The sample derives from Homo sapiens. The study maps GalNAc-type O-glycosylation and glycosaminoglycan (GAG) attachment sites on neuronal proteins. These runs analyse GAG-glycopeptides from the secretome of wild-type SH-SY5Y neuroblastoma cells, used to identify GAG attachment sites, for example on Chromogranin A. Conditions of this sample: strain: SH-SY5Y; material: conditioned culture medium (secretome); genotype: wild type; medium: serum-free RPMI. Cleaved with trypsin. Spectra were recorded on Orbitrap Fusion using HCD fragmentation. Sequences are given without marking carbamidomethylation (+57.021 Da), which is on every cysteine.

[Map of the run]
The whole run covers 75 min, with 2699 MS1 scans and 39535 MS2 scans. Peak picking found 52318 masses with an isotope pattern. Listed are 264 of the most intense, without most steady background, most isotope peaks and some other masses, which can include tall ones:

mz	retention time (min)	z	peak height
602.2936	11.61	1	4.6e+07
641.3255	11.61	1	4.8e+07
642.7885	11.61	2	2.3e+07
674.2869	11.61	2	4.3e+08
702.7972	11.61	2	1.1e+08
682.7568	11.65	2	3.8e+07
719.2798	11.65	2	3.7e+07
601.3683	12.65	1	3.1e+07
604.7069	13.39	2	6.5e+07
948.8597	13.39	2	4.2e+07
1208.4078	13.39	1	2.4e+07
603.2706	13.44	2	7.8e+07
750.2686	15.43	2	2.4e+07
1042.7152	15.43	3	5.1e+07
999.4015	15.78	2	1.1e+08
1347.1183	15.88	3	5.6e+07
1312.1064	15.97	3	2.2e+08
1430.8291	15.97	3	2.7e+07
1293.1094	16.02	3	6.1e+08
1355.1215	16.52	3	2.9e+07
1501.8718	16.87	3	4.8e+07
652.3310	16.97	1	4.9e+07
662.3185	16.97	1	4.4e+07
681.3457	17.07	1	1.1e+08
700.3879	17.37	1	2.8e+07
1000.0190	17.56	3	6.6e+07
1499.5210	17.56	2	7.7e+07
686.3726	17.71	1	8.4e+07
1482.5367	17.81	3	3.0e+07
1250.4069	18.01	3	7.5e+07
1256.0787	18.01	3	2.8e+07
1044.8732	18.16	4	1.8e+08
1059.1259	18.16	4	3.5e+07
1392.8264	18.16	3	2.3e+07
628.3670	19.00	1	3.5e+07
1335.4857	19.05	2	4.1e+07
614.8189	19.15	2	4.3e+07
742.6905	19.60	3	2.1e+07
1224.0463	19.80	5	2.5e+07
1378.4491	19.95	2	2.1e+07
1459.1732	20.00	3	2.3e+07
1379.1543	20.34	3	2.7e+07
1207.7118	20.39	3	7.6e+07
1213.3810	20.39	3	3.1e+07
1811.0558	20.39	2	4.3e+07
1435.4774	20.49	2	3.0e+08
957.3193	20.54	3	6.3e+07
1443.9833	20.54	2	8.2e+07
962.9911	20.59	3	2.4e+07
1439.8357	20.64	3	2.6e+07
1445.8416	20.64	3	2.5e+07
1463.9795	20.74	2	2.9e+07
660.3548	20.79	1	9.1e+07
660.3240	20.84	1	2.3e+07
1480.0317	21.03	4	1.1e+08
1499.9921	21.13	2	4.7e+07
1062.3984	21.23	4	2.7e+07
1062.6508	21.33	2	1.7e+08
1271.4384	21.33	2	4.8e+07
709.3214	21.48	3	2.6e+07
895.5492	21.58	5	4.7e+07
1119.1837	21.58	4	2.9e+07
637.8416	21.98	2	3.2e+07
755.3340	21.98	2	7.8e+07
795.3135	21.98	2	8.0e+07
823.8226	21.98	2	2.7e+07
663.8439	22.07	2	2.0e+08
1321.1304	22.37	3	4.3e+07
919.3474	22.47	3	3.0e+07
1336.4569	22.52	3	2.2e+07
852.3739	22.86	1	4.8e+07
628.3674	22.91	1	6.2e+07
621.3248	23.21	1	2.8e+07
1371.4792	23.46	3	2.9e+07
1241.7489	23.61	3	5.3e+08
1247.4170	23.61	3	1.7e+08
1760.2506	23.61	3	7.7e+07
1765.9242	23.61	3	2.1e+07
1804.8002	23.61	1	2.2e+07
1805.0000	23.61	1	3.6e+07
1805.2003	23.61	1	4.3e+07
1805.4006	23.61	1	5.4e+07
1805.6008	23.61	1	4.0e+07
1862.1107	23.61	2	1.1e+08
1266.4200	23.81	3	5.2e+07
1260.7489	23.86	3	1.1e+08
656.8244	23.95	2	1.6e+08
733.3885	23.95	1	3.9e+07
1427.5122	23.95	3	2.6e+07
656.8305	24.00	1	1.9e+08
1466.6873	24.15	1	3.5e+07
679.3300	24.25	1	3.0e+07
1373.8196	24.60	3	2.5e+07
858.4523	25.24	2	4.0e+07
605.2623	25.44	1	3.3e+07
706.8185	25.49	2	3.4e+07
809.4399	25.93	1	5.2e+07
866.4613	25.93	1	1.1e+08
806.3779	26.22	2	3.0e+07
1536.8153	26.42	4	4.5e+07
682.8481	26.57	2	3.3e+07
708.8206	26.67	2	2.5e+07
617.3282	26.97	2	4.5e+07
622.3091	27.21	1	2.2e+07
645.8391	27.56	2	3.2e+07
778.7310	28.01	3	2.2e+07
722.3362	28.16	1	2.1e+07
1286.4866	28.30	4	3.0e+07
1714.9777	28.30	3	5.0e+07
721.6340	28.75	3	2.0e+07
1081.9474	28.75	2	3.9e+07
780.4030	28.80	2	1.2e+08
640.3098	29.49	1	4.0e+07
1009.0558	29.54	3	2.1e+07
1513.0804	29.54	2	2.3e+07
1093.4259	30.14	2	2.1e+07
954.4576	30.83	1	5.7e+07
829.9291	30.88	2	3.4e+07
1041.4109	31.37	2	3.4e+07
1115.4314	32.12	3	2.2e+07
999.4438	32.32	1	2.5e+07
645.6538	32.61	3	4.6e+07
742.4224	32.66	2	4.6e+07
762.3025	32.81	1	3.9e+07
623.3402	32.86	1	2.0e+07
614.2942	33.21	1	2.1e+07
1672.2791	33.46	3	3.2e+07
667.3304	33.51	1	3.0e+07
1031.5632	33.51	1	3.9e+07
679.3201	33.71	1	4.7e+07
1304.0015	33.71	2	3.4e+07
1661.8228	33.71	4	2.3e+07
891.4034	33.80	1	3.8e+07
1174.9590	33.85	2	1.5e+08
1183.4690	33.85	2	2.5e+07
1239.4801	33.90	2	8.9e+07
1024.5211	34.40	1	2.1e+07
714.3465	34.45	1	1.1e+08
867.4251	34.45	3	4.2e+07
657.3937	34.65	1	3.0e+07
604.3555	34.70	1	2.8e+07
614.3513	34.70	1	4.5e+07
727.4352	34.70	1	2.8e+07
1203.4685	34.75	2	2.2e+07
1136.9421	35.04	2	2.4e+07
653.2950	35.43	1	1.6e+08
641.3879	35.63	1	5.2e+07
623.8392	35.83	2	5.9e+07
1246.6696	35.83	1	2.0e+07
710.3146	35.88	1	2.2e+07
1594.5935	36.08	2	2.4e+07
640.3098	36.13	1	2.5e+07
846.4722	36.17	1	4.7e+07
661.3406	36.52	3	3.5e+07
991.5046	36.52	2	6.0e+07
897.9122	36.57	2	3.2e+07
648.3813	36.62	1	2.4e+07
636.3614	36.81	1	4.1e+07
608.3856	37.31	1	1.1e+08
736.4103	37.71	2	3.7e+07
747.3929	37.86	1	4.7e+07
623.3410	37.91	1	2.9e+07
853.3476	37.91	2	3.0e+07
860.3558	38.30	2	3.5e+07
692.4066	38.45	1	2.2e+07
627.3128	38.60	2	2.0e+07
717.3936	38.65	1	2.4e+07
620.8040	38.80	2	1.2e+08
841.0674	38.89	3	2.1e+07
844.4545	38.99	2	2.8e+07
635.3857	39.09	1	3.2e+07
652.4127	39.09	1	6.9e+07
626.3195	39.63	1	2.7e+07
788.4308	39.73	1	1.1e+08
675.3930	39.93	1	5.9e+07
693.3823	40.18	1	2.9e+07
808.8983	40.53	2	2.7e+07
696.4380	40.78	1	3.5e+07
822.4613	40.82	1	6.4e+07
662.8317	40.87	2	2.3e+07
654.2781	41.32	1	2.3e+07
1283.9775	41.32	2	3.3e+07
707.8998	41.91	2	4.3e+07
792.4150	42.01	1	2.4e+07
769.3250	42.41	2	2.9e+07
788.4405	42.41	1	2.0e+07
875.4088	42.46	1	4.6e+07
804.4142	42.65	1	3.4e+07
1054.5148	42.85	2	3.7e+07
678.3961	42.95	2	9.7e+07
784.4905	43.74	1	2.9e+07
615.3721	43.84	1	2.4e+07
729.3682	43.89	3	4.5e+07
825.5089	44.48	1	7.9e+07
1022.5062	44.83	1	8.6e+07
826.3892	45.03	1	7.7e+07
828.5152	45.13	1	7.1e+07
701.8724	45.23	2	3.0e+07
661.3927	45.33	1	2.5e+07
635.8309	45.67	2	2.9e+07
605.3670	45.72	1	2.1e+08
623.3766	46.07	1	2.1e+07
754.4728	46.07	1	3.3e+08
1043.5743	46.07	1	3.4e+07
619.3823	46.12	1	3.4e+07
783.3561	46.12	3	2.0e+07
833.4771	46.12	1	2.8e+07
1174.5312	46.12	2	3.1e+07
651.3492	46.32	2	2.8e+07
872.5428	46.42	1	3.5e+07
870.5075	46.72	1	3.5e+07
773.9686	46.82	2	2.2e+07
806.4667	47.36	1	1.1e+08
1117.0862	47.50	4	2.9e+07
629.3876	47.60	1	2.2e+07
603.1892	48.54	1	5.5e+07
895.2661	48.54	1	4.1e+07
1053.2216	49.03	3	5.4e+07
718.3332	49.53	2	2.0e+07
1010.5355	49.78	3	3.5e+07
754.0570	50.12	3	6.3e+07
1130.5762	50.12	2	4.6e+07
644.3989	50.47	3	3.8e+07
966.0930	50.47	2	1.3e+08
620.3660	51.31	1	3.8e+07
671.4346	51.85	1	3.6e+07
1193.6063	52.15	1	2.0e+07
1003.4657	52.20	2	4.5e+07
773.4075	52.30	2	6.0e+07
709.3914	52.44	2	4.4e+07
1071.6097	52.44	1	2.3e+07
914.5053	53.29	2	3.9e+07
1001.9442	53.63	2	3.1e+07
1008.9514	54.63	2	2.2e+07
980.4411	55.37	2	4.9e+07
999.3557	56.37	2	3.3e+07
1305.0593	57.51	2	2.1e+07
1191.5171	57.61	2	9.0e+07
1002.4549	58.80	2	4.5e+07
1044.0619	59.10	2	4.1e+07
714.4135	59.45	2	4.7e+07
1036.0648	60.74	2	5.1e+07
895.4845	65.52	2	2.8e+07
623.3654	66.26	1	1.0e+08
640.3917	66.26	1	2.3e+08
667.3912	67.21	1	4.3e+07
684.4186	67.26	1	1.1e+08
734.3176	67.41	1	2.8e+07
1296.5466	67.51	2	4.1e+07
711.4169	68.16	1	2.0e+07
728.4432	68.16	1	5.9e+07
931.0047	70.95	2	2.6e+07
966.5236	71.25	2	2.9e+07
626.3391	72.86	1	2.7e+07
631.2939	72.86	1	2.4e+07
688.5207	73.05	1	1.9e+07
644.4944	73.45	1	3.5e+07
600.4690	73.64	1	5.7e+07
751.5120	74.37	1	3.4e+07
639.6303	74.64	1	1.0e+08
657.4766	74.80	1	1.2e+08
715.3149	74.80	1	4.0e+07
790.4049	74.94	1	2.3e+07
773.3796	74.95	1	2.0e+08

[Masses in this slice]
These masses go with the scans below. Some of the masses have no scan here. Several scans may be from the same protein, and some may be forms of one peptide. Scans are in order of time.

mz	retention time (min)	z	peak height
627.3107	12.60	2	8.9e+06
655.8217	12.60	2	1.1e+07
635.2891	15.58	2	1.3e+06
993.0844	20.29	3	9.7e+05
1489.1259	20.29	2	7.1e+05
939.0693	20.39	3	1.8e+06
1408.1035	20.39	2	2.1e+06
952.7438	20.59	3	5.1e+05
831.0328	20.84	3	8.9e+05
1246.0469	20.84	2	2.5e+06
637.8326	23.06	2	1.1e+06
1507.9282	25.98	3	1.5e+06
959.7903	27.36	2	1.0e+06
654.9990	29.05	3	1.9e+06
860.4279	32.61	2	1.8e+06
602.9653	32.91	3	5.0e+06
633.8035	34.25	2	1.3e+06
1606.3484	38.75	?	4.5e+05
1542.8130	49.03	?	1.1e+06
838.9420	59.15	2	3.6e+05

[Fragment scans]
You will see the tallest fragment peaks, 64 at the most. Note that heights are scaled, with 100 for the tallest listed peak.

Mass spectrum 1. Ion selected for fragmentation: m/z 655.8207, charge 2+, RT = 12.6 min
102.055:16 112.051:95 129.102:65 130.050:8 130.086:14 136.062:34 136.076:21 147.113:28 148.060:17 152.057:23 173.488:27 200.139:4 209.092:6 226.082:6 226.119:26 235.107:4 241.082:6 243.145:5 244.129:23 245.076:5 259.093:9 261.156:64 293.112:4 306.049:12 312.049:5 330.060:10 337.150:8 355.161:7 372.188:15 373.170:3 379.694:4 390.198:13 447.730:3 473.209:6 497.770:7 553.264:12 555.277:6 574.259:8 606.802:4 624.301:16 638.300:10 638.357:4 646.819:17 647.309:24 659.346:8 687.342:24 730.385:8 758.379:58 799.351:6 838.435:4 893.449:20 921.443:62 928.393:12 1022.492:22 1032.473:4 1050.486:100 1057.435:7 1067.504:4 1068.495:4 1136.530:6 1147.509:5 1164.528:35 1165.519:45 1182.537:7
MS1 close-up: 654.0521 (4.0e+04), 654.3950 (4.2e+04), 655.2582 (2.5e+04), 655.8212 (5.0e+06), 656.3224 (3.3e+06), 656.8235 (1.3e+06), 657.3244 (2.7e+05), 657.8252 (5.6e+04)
Peaks accounted for: 102.06: imm(E); 129.10: y1-H2O; 130.09: y1-NH3; 136.08: imm(Y); 147.11: y1; 235.11: int AY; 243.15: y2-H2O; 244.13: y2-NH3; 261.16: y2; 293.11: int YE; 372.19: y3-H2O; 373.17: y3-NH3; 379.69: b8 2+; 390.20: y3; 473.21: b5; 497.77: y8 2+; 553.26: y4; 574.26: b6; 624.30: y5; 646.82: precursor-H2O 2+; 647.31: precursor-NH3 2+; 659.35: a7; 687.34: b7; 730.39: a8; 758.38: b8; 838.44: y7; 893.45: a9; 921.44: b9; 1022.49: a10; 1032.47: b10-H2O; 1050.49: b10; 1136.53: a11; 1147.51: b11-NH3; 1164.53: b11
Matches:
- GGSDRTIAYENK (0.99)

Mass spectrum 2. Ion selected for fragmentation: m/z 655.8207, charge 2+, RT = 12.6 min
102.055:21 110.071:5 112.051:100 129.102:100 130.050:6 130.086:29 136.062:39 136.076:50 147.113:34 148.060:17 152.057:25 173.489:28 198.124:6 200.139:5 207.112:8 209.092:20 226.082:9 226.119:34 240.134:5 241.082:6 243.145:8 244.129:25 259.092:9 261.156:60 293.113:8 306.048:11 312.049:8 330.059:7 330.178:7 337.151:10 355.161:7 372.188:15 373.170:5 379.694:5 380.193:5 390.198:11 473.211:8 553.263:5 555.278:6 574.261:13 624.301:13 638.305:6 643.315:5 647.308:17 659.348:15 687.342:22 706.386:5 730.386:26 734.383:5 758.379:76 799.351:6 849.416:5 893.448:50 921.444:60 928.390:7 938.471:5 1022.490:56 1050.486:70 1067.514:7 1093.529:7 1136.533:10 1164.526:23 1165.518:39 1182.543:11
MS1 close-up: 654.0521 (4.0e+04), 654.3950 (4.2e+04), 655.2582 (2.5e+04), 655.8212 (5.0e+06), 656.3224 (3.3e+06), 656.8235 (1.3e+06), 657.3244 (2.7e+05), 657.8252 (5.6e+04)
Same precursor as scan 1 and at about the same time. Shared peaks include scan 1's b9, b10, b11, y1, y2, y3, y4 and y5.
Peaks accounted for: 102.06: imm(E); 129.10: y1-H2O; 130.09: y1-NH3; 136.08: imm(Y); 147.11: y1; 243.15: y2-H2O; 244.13: y2-NH3; 261.16: y2; 293.11: int YE; 372.19: y3-H2O; 373.17: y3-NH3; 379.69: b8 2+; 390.20: y3; 473.21: b5; 553.26: y4; 555.28: y9 2+; 574.26: b6; 624.30: y5; 647.31: precursor-NH3 2+; 659.35: a7; 687.34: b7; 730.39: a8; 758.38: b8; 893.45: a9; 921.44: b9; 1022.49: a10; 1050.49: b10; 1136.53: a11; 1164.53: b11
Matches:
- GGSDRTIAYENK (0.99)

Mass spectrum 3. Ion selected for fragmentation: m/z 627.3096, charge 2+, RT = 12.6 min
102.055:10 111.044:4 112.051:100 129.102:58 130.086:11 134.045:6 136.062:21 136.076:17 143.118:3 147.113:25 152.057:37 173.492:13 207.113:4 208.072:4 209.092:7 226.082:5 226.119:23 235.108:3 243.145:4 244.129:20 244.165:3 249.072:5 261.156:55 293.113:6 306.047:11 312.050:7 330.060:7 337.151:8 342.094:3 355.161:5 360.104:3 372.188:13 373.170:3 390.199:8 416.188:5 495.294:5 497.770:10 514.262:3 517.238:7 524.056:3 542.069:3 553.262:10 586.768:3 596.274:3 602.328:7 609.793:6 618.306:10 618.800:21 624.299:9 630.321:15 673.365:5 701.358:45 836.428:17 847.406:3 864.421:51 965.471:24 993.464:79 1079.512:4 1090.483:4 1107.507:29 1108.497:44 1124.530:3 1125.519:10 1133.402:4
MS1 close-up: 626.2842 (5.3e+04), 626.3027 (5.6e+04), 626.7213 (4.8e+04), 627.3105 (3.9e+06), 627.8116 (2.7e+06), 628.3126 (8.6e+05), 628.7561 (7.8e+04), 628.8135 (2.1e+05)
Compared with scan 1, this peptide measures about 57.02 Da lighter. The two peak together, so the shorter may have broken off the longer in the ion source. Shared peaks include scan 1's y1, y2, y3, y4, y5 and y8 2+. Shifted by that mass: scan 1's b5 to 416.19 (b4 here), b6 to 517.24 (b5 here), b7 to 630.32 (b6 here), b8 to 701.36 (b7 here), b9 to 864.42 (b8 here).
Peaks accounted for: 102.06: imm(E); 129.10: y1-H2O; 130.09: y1-NH3; 136.08: imm(Y); 147.11: y1; 207.11: int AY-CO; 235.11: int AY; 243.15: y2-H2O; 244.13: y2-NH3; 261.16: y2; 293.11: int YE; 372.19: y3-H2O; 373.17: y3-NH3; 390.20: y3; 416.19: b4; 497.77: y8 2+; 517.24: b5; 553.26: y4; 602.33: a6; 618.31: precursor-H2O 2+; 618.80: precursor-NH3 2+; 624.30: y5; 630.32: b6; 673.37: a7; 701.36: b7; 836.43: a8; 864.42: b8; 965.47: a9; 993.46: b9; 1079.51: a10; 1090.48: b10-NH3; 1107.51: b10
Matches:
- GSDRTIAYENK (0.99)

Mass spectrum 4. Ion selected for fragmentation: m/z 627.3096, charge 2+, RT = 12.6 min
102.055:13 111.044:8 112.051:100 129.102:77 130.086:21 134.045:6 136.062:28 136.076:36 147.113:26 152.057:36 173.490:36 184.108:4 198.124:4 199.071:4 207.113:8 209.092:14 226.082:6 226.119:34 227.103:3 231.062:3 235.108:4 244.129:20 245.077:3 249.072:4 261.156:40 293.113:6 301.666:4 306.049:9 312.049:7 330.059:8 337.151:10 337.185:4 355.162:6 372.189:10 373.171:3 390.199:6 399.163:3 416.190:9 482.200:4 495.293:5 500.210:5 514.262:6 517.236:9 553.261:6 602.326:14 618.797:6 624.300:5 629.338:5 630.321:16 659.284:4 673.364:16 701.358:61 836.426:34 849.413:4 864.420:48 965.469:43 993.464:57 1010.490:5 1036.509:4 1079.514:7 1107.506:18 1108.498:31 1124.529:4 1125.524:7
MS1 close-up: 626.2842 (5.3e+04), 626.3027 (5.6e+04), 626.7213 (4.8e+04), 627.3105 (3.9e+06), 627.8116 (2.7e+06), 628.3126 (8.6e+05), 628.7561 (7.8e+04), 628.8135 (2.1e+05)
Same precursor as scan 3 and at about the same time. Recurring here: scan 3's b8, b9, b10, y1, y2, y3, y4 and y5.
Peaks accounted for: 102.06: imm(E); 129.10: y1-H2O; 130.09: y1-NH3; 136.08: imm(Y); 147.11: y1; 244.13: y2-NH3; 261.16: y2; 372.19: y3-H2O; 373.17: y3-NH3; 390.20: y3; 399.16: b4-NH3; 416.19: b4; 500.21: b5-NH3; 517.24: b5; 553.26: y4; 602.33: a6; 618.80: precursor-NH3 2+; 624.30: y5; 630.32: b6; 673.36: a7; 701.36: b7; 836.43: a8; 864.42: b8; 965.47: a9; 993.46: b9; 1079.51: a10; 1107.51: b10
Matches:
- GSDRTIAYENK (0.99)

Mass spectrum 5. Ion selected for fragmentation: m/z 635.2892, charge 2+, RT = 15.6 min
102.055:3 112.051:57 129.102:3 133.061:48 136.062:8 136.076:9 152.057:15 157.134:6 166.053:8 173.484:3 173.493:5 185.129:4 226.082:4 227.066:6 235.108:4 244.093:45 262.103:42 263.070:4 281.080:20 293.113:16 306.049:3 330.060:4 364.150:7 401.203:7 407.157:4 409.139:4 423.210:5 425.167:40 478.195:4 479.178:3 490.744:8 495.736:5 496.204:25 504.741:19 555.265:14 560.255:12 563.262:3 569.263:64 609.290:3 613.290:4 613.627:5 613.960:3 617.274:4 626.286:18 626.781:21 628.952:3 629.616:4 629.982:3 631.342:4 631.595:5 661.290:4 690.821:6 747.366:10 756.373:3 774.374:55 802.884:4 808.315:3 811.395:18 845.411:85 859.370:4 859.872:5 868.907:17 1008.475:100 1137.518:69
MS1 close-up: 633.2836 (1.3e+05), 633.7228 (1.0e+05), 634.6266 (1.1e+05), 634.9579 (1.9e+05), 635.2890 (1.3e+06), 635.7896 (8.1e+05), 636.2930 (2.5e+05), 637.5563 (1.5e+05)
Peaks accounted for: 102.06: imm(E); 133.06: y1; 136.08: imm(Y); 157.13: int IA-CO; 185.13: int IA; 235.11: int AY; 244.09: y2-H2O; 262.10: y2; 293.11: int YE; 364.15: int AYE; 407.16: y3-H2O; 423.21: b9 2+; 425.17: y3; 478.20: y4-H2O; 479.18: y4-NH3; 495.74: b10-H2O 2+; 496.20: y4; 504.74: b10 2+; 560.26: b11-H2O 2+; 563.26: y10 2+; 569.26: b11 2+; 609.29: y5; 626.29: precursor-H2O 2+; 626.78: precursor-NH3 2+; 661.29: b7; 774.37: b8; 845.41: b9; 1008.48: b10; 1137.52: b11
Matches:
- SGGSDRTIAYEN (0.99)

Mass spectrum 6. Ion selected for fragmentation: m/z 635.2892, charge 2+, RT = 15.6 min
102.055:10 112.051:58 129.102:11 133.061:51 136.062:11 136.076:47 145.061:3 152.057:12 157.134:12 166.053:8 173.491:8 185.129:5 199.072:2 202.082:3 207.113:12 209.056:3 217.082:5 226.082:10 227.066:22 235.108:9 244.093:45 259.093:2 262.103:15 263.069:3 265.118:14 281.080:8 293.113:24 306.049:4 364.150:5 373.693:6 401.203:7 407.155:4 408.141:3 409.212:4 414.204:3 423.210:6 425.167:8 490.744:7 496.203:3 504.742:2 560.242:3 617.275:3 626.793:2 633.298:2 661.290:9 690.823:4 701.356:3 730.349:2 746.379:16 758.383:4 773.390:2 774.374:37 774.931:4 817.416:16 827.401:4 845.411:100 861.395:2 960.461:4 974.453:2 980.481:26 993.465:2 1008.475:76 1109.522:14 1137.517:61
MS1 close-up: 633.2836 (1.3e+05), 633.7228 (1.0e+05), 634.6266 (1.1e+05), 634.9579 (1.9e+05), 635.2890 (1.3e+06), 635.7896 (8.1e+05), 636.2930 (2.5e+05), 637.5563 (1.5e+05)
Same precursor as scan 5 and at about the same time. Shared peaks include scan 5's b9 2+, b10, b10 2+, b11, y1, y2, y3 and y4.
Peaks accounted for: 102.06: imm(E); 133.06: y1; 136.08: imm(Y); 145.06: b2; 157.13: int IA-CO; 185.13: int IA; 202.08: b3; 207.11: int AY-CO; 235.11: int AY; 244.09: y2-H2O; 262.10: y2; 265.12: int YE-CO; 293.11: int YE; 364.15: int AYE; 407.16: y3-H2O; 408.14: y3-NH3; 414.20: b9-H2O 2+; 423.21: b9 2+; 425.17: y3; 496.20: y4; 504.74: b10 2+; 560.24: b6; 633.30: a7; 661.29: b7; 746.38: a8; 774.37: b8; 817.42: a9; 827.40: b9-H2O; 845.41: b9; 980.48: a10; 1008.48: b10; 1109.52: a11; 1137.52: b11
Matches:
- SGGSDRTIAYEN (0.99)

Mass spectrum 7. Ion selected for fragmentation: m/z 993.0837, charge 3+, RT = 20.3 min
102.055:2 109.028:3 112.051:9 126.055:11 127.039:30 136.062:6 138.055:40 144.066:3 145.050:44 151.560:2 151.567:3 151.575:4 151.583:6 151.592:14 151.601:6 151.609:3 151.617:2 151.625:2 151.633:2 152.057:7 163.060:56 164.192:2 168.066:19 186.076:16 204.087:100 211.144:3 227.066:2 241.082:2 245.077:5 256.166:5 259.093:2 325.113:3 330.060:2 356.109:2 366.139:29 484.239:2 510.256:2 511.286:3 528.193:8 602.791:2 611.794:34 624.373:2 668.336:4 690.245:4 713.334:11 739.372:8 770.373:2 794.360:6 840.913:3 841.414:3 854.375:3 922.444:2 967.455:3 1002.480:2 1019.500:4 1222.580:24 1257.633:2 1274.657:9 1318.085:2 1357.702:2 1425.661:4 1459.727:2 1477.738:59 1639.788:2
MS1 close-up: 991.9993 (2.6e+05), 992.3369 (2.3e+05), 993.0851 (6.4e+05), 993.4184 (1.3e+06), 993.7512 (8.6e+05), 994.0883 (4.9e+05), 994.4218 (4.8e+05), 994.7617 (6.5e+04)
Peaks accounted for: 138.06: oxonium HexNAc fragment; 144.07: oxonium HexNAc fragment; 168.07: oxonium HexNAc-2H2O; 186.08: oxonium HexNAc-H2O; 204.09: oxonium HexNAc; 211.14: int IP; 256.17: b3; 366.14: oxonium HexHexNAc; 484.24: int PSALD; 510.26: y10 2+; 511.29: b6; 528.19: oxonium Hex2HexNAc; 624.37: b7; 739.37: Y1 2+; 840.91: Y2 2+; 841.41: Y2 2+ isotope; 922.44: y9; 1002.48: y10-NH3; 1019.50: y10; 1274.66: Y0; 1477.74: Y1
Matches:
- AAIPSALDTN[Glycan:HexNAc2Hex8]SSK (0.90)

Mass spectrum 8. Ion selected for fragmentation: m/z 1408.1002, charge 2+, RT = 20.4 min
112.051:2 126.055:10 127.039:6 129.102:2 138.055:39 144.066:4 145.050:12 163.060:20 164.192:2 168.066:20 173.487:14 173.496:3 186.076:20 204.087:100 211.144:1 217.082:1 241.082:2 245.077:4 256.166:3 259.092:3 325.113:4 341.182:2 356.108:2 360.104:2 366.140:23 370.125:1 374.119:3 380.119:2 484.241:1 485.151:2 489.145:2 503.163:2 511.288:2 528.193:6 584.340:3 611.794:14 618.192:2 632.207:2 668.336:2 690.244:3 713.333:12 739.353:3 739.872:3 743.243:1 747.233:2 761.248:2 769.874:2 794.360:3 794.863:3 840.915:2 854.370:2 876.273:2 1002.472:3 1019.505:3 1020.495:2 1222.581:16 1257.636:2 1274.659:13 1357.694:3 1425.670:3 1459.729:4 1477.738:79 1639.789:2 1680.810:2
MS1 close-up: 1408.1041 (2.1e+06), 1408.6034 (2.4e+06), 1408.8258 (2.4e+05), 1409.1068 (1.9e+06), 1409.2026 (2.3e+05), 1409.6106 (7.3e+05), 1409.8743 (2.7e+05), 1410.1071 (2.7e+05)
Peaks accounted for: none
Matches: unidentified

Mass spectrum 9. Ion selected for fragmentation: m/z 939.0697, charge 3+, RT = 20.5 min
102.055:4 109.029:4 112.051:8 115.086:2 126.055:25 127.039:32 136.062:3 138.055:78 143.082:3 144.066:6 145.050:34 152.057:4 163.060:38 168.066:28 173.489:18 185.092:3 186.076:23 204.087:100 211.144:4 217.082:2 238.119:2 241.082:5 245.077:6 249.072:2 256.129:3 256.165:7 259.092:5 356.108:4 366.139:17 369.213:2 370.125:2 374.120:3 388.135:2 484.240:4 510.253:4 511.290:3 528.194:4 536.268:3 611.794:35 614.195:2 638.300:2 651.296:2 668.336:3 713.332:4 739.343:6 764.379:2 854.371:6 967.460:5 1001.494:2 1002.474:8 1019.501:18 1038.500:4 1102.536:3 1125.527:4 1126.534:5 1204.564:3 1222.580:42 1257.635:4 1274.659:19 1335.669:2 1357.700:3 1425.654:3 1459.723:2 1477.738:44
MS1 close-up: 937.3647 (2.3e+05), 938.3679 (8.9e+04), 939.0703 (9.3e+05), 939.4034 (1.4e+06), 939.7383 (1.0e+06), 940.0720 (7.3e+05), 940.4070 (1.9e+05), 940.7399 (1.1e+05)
Peaks accounted for: 115.09: a2; 138.06: oxonium HexNAc fragment; 143.08: b2; 144.07: oxonium HexNAc fragment; 168.07: oxonium HexNAc-2H2O; 185.09: int PS; 186.08: oxonium HexNAc-H2O; 204.09: oxonium HexNAc; 211.14: int IP; 217.08: int DT; 238.12: int PSA-H2O; 256.13: int PSA; 256.17: b3; 366.14: oxonium HexHexNAc; 369.21: int AIPS; 484.24: int PSALD; 510.25: y10 2+; 511.29: b6; 528.19: oxonium Hex2HexNAc; 536.27: y5; 651.30: y6; 764.38: y7; 1001.49: y10-H2O; 1002.47: y10-NH3; 1019.50: y10; 1274.66: Y0; 1477.74: Y1
Matches:
- AAIPSALDTN[Glycan:HexNAc2Hex7]SSK (0.90)

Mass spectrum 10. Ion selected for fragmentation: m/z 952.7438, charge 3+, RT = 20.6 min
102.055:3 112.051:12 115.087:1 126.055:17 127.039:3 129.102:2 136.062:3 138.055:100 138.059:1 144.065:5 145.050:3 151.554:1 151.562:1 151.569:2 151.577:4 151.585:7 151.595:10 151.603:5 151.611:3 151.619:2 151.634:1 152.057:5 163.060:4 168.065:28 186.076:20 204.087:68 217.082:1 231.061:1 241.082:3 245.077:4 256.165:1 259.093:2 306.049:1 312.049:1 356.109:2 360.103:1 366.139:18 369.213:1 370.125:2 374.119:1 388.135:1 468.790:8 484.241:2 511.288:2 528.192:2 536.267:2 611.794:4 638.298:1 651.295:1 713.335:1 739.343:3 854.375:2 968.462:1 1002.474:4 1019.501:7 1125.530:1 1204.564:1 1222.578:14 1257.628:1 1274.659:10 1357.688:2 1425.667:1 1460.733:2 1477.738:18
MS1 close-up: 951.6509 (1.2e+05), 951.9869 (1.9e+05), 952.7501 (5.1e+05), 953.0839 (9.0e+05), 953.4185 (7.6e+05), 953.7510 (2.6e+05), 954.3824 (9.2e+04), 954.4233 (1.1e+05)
Peaks accounted for: 115.09: a2; 129.10: y1-H2O; 138.06: oxonium HexNAc fragment; 144.07: oxonium HexNAc fragment; 168.07: oxonium HexNAc-2H2O; 186.08: oxonium HexNAc-H2O; 204.09: oxonium HexNAc; 217.08: int DT; 256.17: b3; 366.14: oxonium HexHexNAc; 369.21: int AIPS; 484.24: int PSALD; 511.29: b6; 528.19: oxonium Hex2HexNAc; 536.27: y5; 651.30: y6; 1002.47: y10-NH3; 1019.50: y10; 1274.66: Y0; 1477.74: Y1
Matches:
- AAIPSALDTN[Glycan:HexNAc3Hex6]SSK (0.90)

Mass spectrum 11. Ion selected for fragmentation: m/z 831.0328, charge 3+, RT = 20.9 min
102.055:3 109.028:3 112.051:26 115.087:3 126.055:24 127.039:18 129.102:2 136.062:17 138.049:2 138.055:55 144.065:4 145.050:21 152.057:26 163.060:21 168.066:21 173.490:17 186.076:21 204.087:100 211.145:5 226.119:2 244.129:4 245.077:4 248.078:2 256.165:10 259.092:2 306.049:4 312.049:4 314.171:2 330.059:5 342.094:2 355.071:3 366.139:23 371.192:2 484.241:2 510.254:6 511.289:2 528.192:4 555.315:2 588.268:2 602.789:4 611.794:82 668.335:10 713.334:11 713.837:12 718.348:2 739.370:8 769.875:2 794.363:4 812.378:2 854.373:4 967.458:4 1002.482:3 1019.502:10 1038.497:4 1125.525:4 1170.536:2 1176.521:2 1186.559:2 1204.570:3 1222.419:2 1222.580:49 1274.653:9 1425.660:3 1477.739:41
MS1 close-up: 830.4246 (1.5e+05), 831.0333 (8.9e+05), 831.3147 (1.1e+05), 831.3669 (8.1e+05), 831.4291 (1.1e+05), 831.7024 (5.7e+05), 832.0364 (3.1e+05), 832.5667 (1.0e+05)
Peaks accounted for: none
Matches: not identified

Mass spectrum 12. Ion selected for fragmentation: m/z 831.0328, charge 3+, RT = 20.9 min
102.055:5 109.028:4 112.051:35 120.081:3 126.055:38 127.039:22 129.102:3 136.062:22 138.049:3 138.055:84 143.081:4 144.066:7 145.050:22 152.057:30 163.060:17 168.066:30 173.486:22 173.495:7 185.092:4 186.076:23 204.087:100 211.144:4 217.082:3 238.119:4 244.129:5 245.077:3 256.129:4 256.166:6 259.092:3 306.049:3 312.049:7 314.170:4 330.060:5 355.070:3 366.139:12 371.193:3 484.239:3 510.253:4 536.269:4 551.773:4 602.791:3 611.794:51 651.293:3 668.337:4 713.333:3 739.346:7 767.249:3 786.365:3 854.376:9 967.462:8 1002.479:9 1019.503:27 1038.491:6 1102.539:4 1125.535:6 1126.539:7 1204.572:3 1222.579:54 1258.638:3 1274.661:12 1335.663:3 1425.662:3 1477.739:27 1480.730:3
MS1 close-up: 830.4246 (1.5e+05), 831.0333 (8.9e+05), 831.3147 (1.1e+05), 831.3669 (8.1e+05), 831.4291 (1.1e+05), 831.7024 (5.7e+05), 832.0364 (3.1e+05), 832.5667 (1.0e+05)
Peaks accounted for: 129.10: y1-H2O; 138.06: oxonium HexNAc fragment; 143.08: b2; 144.07: oxonium HexNAc fragment; 168.07: oxonium HexNAc-2H2O; 185.09: int PS; 186.08: oxonium HexNAc-H2O; 204.09: oxonium HexNAc; 211.14: int IP; 217.08: int DT; 238.12: int PSA-H2O; 256.13: int PSA; 256.17: b3; 366.14: oxonium HexHexNAc; 484.24: int PSALD; 510.25: y10 2+; 536.27: y5; 651.29: y6; 1002.48: y10-NH3; 1019.50: y10; 1274.66: Y0; 1477.74: Y1
Matches:
- AAIPSALDTN[Glycan:HexNAc2Hex5]SSK (0.90)

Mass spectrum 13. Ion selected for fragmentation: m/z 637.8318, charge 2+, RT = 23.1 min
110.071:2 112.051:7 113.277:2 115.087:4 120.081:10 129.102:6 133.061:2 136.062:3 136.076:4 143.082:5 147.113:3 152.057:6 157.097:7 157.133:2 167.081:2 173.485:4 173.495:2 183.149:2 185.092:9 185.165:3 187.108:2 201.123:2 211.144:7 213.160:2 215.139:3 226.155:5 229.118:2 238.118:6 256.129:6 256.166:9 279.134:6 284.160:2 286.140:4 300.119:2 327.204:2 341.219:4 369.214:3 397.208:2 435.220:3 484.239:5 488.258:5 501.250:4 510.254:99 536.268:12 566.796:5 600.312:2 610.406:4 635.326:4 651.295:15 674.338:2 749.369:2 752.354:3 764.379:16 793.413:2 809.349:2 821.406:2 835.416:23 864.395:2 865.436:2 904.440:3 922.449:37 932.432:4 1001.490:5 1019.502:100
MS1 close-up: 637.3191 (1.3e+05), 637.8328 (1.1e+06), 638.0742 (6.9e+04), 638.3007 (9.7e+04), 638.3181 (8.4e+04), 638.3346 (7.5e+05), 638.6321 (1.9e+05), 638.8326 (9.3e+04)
Peaks accounted for: 115.09: a2; 129.10: y1-H2O; 143.08: b2; 147.11: y1; 157.10: int PS-CO; 167.08: int PS-H2O; 183.15: int IP-CO; 185.09: int PS; 201.12: int LD-CO; 211.14: int IP; 229.12: int LD; 238.12: int PSA-H2O; 256.13: int PSA; 256.17: b3; 369.21: int AIPS; 435.22: y4; 484.24: int PSALD; 501.25: y10-H2O 2+; 510.25: y10 2+; 536.27: y5; 566.80: y11 2+; 651.30: y6; 764.38: y7; 835.42: y8; 904.44: y9-H2O; 922.45: y9; 1001.49: y10-H2O; 1019.50: y10
Matches:
- AAIPSALDTNSSK (0.99)

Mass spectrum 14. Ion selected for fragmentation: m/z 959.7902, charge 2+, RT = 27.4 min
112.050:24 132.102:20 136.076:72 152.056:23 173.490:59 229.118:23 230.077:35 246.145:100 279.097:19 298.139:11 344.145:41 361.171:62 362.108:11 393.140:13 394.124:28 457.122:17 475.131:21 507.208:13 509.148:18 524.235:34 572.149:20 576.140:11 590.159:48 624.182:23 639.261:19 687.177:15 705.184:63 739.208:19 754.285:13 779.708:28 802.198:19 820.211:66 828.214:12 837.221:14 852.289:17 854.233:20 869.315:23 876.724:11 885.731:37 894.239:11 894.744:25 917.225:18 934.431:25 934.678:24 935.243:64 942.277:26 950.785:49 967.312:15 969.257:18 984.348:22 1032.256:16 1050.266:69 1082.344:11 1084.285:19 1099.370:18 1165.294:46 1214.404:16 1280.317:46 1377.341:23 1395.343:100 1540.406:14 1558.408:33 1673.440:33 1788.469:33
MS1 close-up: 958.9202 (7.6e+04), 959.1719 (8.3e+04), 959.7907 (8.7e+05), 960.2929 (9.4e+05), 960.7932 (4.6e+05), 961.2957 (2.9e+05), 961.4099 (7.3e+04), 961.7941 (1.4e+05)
Peaks accounted for: 132.10: y1; 136.08: imm(Y); 229.12: y2-NH3; 230.08: int DN; 246.15: y2; 279.10: int DY; 344.15: y3-NH3; 361.17: y3; 393.14: int YDN; 394.12: int DDY; 457.12: b4-H2O; 475.13: b4; 507.21: y4-NH3; 509.15: int DDDY; 524.24: y4; 572.15: b5-H2O; 590.16: b5; 639.26: y5; 687.18: b6-H2O; 705.18: b6; 754.29: y6; 802.20: b7-H2O; 820.21: b7; 852.29: y7-NH3; 869.32: y7; 917.23: b8-H2O; 935.24: b8; 950.79: precursor-H2O 2+; 967.31: y8-NH3; 984.35: y8; 1032.26: b9-H2O; 1050.27: b9; 1082.34: y9-NH3; 1099.37: y9; 1165.29: b10; 1214.40: y10; 1280.32: b11; 1377.34: b12-H2O; 1395.34: b12; 1540.41: b13-H2O; 1558.41: b13; 1673.44: b14
Matches:
- EDDDDDDDDDDDYDNL (0.99)

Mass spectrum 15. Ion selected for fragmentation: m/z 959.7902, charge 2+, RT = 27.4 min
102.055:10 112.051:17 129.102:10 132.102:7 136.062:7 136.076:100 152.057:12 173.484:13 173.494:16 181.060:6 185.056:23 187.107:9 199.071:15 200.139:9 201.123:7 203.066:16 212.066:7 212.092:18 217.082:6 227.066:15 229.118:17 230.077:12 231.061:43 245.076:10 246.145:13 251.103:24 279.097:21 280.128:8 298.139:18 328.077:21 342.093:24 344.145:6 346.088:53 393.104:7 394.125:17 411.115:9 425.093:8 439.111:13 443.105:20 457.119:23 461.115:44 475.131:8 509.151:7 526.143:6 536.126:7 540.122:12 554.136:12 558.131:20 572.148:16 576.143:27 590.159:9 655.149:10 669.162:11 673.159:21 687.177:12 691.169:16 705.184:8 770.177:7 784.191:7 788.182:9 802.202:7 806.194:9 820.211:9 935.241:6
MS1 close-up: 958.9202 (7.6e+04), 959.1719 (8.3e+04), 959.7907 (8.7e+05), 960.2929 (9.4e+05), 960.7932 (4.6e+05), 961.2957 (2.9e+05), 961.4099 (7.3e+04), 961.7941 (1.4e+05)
Same precursor as scan 14 and at about the same time. Recurring here: scan 14's b4, b5, b6, b7, b8, y1 and y2.
Peaks accounted for: 102.06: a1; 132.10: y1; 136.08: imm(Y); 217.08: a2; 227.07: b2-H2O; 229.12: y2-NH3; 245.08: b2; 246.15: y2; 342.09: b3-H2O; 344.15: y3-NH3; 346.09: int DDD; 394.13: int DDY; 457.12: b4-H2O; 461.12: int DDDD; 475.13: b4; 509.15: int DDDY; 572.15: b5-H2O; 590.16: b5; 687.18: b6-H2O; 705.18: b6; 802.20: b7-H2O; 820.21: b7; 935.24: b8
Matches:
- EDDDDDDDDDDDYDNL (0.99)

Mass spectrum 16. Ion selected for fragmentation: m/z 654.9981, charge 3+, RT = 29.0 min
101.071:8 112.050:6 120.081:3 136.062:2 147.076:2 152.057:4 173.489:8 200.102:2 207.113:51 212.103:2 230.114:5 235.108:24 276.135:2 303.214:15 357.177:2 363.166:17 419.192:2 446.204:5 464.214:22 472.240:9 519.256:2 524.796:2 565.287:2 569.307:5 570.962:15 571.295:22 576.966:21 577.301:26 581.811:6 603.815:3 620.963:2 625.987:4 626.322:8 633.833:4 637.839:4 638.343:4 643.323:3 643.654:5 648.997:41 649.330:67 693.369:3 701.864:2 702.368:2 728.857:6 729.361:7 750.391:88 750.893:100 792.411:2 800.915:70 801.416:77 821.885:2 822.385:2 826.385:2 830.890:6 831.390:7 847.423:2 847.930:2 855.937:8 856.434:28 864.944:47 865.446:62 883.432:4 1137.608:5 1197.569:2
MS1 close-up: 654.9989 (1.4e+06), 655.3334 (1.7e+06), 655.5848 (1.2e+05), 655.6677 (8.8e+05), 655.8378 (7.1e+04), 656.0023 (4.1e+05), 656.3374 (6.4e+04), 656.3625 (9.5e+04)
Peaks accounted for: 101.07: imm(Q); 120.08: imm(F); 207.11: a2; 212.10: int QT-H2O; 230.11: int QT; 235.11: b2; 276.14: int FQ; 303.21: y2; 363.17: b3; 446.20: b4-H2O; 464.21: b4; 519.26: int FQDK; 569.31: y9 2+; 576.97: y14 3+; 577.30: y14 3+ isotope; 625.99: y15 3+; 626.32: y15 3+ isotope; 637.84: y10 2+; 638.34: y10 2+ isotope; 649.00: precursor-H2O 3+; 649.33: precursor-H2O 3+ isotope; 693.37: y5; 701.86: y11 2+; 702.37: y11 2+ isotope; 750.39: y12 2+; 750.89: y12 2+ isotope; 800.92: y13 2+; 801.42: y13 2+ isotope; 821.89: b14-H2O 2+; 822.39: b14-NH3 2+; 826.39: b7; 830.89: b14 2+; 831.39: b14 2+ isotope; 855.94: y14-H2O 2+; 856.43: y14-NH3 2+; 864.94: y14 2+; 865.45: y14 2+ isotope; 1137.61: y9
Matches:
- SFQTPQHPSFLFQDKR (0.99)

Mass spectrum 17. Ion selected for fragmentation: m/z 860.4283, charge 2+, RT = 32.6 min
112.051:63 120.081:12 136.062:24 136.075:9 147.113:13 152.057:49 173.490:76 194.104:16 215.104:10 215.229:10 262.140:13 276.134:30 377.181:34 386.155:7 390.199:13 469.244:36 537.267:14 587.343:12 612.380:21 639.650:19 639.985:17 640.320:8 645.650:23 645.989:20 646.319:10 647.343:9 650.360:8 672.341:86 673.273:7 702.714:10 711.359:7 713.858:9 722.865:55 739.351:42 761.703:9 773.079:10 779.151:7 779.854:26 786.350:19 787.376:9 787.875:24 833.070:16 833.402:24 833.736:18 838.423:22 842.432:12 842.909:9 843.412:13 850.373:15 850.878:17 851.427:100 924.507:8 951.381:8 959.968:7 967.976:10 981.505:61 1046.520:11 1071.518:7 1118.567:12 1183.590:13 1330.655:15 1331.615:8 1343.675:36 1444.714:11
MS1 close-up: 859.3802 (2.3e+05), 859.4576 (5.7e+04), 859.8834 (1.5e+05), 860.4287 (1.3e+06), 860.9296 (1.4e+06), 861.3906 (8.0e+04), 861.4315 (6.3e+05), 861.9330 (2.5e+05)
Peaks accounted for: 120.08: imm(F); 147.11: y1; 262.14: y2; 276.13: b2; 377.18: b3; 390.20: y3; 537.27: y4; 672.34: y11 2+; 711.36: a6; 713.86: y12-H2O 2+; 722.87: y12 2+; 739.35: b6; 787.38: b13 2+; 851.43: precursor-H2O 2+; 981.51: y8; 1118.57: y9; 1183.59: b10; 1330.66: b11; 1343.68: y11; 1444.71: y12
Matches:
- FQTPQHPSFLFQDK (0.99)

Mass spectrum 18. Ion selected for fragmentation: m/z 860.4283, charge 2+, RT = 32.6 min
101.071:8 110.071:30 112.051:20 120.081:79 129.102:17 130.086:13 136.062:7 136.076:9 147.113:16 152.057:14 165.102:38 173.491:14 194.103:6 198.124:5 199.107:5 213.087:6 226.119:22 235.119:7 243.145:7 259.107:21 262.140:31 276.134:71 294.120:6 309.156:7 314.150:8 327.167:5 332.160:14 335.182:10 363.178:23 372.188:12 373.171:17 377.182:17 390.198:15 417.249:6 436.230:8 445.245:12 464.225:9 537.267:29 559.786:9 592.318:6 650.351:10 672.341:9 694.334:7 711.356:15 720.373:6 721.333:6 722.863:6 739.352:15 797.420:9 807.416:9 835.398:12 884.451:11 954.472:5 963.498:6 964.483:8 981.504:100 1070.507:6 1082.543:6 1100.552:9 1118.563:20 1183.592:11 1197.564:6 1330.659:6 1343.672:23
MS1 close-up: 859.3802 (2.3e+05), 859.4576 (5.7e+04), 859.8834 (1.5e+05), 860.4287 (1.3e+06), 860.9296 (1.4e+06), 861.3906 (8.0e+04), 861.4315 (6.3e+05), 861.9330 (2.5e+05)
The same precursor as scan 17 and at about the same time. Shared peaks include scan 17's y2, y3, y4, y8, y9, y11, y11 2+ and y12 2+.
Peaks accounted for: 101.07: imm(Q); 110.07: imm(H); 120.08: imm(F); 129.10: y1-H2O; 130.09: y1-NH3; 147.11: y1; 198.12: int PQ-CO; 199.11: int TP; 226.12: int PQ; 235.12: int HP; 259.11: b2-NH3; 262.14: y2; 276.13: b2; 309.16: int QTP-H2O; 314.15: int PSF-H2O; 327.17: int QTP; 332.16: int PSF; 363.18: int PQH; 372.19: y3-H2O; 373.17: y3-NH3; 377.18: b3; 390.20: y3; 445.25: int PSFL; 464.23: int TPQH; 537.27: y4; 559.79: y9 2+; 650.35: y5; 672.34: y11 2+; 694.33: int PQHPSF; 711.36: a6; 720.37: int PSFLFQ; 722.86: y12 2+; 739.35: b6; 797.42: y6; 884.45: y7; 963.50: y8-H2O; 964.48: y8-NH3; 981.50: y8; 1070.51: b9; 1100.55: y9-H2O; 1118.56: y9; 1183.59: b10; 1330.66: b11; 1343.67: y11
Matches:
- FQTPQHPSFLFQDK (0.99)

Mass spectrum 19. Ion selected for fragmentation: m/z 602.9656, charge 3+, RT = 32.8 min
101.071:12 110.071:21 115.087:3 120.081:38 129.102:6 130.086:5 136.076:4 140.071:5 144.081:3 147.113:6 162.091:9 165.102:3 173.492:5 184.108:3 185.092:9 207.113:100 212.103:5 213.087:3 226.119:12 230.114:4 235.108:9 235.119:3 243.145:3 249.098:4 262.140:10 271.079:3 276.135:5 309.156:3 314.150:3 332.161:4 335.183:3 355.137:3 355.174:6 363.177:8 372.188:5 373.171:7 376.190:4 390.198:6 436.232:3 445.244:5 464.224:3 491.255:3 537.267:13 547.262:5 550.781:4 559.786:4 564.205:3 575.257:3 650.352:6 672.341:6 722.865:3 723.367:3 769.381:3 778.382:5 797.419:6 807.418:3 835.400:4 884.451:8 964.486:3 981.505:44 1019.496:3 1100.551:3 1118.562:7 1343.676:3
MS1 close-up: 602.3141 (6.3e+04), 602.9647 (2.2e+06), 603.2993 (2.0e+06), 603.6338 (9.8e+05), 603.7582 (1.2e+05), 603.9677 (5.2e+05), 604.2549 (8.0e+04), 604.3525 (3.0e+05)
Relative to scan 17, the neutral mass is about 87.03 Da heavier. Shared peaks include scan 17's y2, y3, y4, y8, y9, y11, y11 2+ and y12 2+.
Peaks accounted for: 101.07: imm(Q); 110.07: imm(H); 120.08: imm(F); 129.10: y1-H2O; 130.09: y1-NH3; 147.11: y1; 185.09: int PS; 207.11: a2; 212.10: int QT-H2O; 226.12: int PQ; 230.11: int QT; 235.11: b2; 235.12: int HP; 262.14: y2; 276.14: int FQ; 314.15: int PSF-H2O; 332.16: int PSF; 363.18: int PQH; 372.19: y3-H2O; 373.17: y3-NH3; 390.20: y3; 445.24: int PSFL; 464.22: int TPQH; 491.26: y8 2+; 537.27: y4; 547.26: int PQHPS; 550.78: y9-H2O 2+; 559.79: y9 2+; 650.35: y5; 672.34: y11 2+; 722.87: y12 2+; 723.37: y12 2+ isotope; 778.38: y13-NH3 2+; 797.42: y6; 884.45: y7; 964.49: y8-NH3; 981.51: y8; 1100.55: y9-H2O; 1118.56: y9; 1343.68: y11
Matches:
- SFQTPQHPSFLFQDK (0.99)

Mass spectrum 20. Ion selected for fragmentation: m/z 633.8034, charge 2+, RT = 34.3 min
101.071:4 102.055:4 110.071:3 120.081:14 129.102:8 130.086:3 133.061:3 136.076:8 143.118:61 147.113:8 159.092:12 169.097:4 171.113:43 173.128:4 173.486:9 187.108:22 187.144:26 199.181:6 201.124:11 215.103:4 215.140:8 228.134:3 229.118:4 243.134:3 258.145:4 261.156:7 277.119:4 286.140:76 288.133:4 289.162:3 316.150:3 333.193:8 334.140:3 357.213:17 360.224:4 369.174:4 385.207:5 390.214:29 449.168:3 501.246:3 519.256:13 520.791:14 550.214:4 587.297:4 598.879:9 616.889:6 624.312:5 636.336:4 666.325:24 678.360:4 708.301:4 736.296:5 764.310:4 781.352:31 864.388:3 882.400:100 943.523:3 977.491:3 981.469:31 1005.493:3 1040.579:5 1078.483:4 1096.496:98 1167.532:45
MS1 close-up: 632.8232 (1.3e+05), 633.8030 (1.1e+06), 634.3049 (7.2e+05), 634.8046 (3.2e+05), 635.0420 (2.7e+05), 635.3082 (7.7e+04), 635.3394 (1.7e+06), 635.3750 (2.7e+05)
Peaks accounted for: 102.06: imm(E); 120.08: imm(F); 129.10: y1-H2O; 130.09: y1-NH3; 143.12: a2; 147.11: y1; 159.09: imm(W); 171.11: b2; 173.13: int VT-CO; 187.11: int DV-CO; 201.12: int VT; 215.10: int DV; 258.15: a3; 277.12: int FE; 286.14: b3; 316.15: int DVT; 333.19: y2; 334.14: int FEG; 357.21: a4; 385.21: b4; 390.21: y3; 449.17: int DFEG; 501.25: y4-H2O; 519.26: y4; 666.33: y5; 781.35: y6; 864.39: y7-H2O; 882.40: y7; 981.47: y8; 1078.48: y9-H2O; 1096.50: y9; 1167.53: y10
Matches:
- VADVTDFEGWK (0.99)

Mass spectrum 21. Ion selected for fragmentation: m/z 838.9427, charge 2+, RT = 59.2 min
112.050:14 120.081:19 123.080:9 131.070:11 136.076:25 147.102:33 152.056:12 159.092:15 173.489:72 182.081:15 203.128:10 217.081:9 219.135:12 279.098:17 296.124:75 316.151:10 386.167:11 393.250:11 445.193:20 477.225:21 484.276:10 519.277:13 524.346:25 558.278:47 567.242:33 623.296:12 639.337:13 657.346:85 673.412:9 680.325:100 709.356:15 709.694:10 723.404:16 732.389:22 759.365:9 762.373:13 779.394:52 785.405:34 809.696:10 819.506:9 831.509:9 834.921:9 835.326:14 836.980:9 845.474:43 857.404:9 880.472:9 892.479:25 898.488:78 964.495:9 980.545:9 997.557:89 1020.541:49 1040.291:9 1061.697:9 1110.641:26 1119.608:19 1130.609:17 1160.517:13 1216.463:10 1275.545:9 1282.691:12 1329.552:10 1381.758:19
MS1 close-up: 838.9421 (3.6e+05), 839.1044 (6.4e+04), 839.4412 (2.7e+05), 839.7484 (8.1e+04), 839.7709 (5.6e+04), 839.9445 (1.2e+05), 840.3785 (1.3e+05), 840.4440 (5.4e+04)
Peaks accounted for: 136.08: imm(Y); 182.08: y1; 217.08: b2; 279.10: y2-NH3; 296.12: y2; 316.15: b3; 386.17: int DGVN; 445.19: b4; 558.28: b5; 567.24: y5; 639.34: b6-H2O; 657.35: b6; 680.33: y6; 762.37: y7-NH3; 779.39: y7; 785.41: b7; 880.47: b8-H2O; 892.48: y8; 898.49: b8; 997.56: b9; 1020.54: y9; 1110.64: b10; 1119.61: y10; 1282.69: b12; 1381.76: b13
Matches:
- SEVELVQLVIDGVNY (0.50)
- SEVELVQIVIDGVNY (0.50)
These differ only by I and L, which have the same mass.

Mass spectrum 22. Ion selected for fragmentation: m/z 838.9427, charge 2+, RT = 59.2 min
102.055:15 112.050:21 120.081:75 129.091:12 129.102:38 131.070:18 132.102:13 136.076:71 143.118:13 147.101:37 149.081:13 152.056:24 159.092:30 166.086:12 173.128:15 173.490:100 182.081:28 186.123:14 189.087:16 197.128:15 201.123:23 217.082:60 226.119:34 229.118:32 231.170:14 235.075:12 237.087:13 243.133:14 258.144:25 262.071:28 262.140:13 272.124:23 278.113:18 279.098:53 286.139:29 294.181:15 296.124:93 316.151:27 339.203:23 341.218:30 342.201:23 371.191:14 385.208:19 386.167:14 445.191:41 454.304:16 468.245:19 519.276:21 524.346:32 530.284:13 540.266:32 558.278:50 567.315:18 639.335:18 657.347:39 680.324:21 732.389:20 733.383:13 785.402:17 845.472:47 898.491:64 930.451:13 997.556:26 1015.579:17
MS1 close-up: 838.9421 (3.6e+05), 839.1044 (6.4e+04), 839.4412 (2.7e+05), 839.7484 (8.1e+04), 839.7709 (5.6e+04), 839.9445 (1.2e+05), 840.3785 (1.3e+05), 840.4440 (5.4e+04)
Peaks accounted for: 102.06: imm(E); 136.08: imm(Y); 182.08: y1; 189.09: a2; 217.08: b2; 272.12: int DGV; 278.11: y2-H2O; 279.10: y2-NH3; 286.14: int IDG; 296.12: y2; 316.15: b3; 341.22: int LVQ; 342.20: int VEL; 385.21: int VIDG; 386.17: int DGVN; 445.19: b4; 454.30: int LVQL; 530.28: a5; 540.27: b5-H2O; 558.28: b5; 639.34: b6-H2O; 657.35: b6; 680.32: y6; 785.40: b7; 898.49: b8; 997.56: b9
Matches:
- SEVELVQLVIDGVNY (0.50)
- SEVELVQIVIDGVNY (0.50)
These differ only by I and L, which have the same mass.

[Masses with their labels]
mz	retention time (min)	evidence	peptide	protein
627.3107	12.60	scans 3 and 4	GSDRTIAYENK	LGALS3BP
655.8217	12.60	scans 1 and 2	GGSDRTIAYENK	LGALS3BP
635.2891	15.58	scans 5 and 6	SGGSDRTIAYEN	LGALS3BP
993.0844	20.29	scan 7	AAIPSALDTN[Glycan:HexNAc2Hex8]SSK	LGALS3BP
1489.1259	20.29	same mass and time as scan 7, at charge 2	AAIPSALDTN[Glycan:HexNAc2Hex8]SSK	LGALS3BP
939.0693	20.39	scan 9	AAIPSALDTN[Glycan:HexNAc2Hex7]SSK	LGALS3BP
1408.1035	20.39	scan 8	unknown	-
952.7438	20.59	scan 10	AAIPSALDTN[Glycan:HexNAc3Hex6]SSK	LGALS3BP
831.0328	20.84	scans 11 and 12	AAIPSALDTN[Glycan:HexNAc2Hex5]SSK	LGALS3BP
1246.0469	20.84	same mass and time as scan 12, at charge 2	AAIPSALDTN[Glycan:HexNAc2Hex5]SSK	LGALS3BP
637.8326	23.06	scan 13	AAIPSALDTNSSK	LGALS3BP
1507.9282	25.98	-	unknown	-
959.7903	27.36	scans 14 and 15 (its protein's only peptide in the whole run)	EDDDDDDDDDDDYDNL	TAF9 (rests on one peptide)
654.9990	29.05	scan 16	SFQTPQHPSFLFQDKR	LGALS3BP
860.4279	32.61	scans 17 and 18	FQTPQHPSFLFQDK	LGALS3BP
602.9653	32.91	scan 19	SFQTPQHPSFLFQDK	LGALS3BP
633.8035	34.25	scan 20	VADVTDFEGWK	LGALS3BP
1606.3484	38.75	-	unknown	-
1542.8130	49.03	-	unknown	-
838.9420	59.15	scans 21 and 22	SEVELVQLVIDGVNY (I or L uncertain)	CKMT1A (or a close relative)

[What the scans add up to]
- Scans 1, 2, 3, 4, 5, 6, 7, 9, 10, 12, 13, 16, 17, 18, 19 and 20: 8 peptides of Galectin-3-binding protein (LGALS3BP, Q08380). These scans cover residues 460-475, 509-521 and 531-554 of its 585 residues.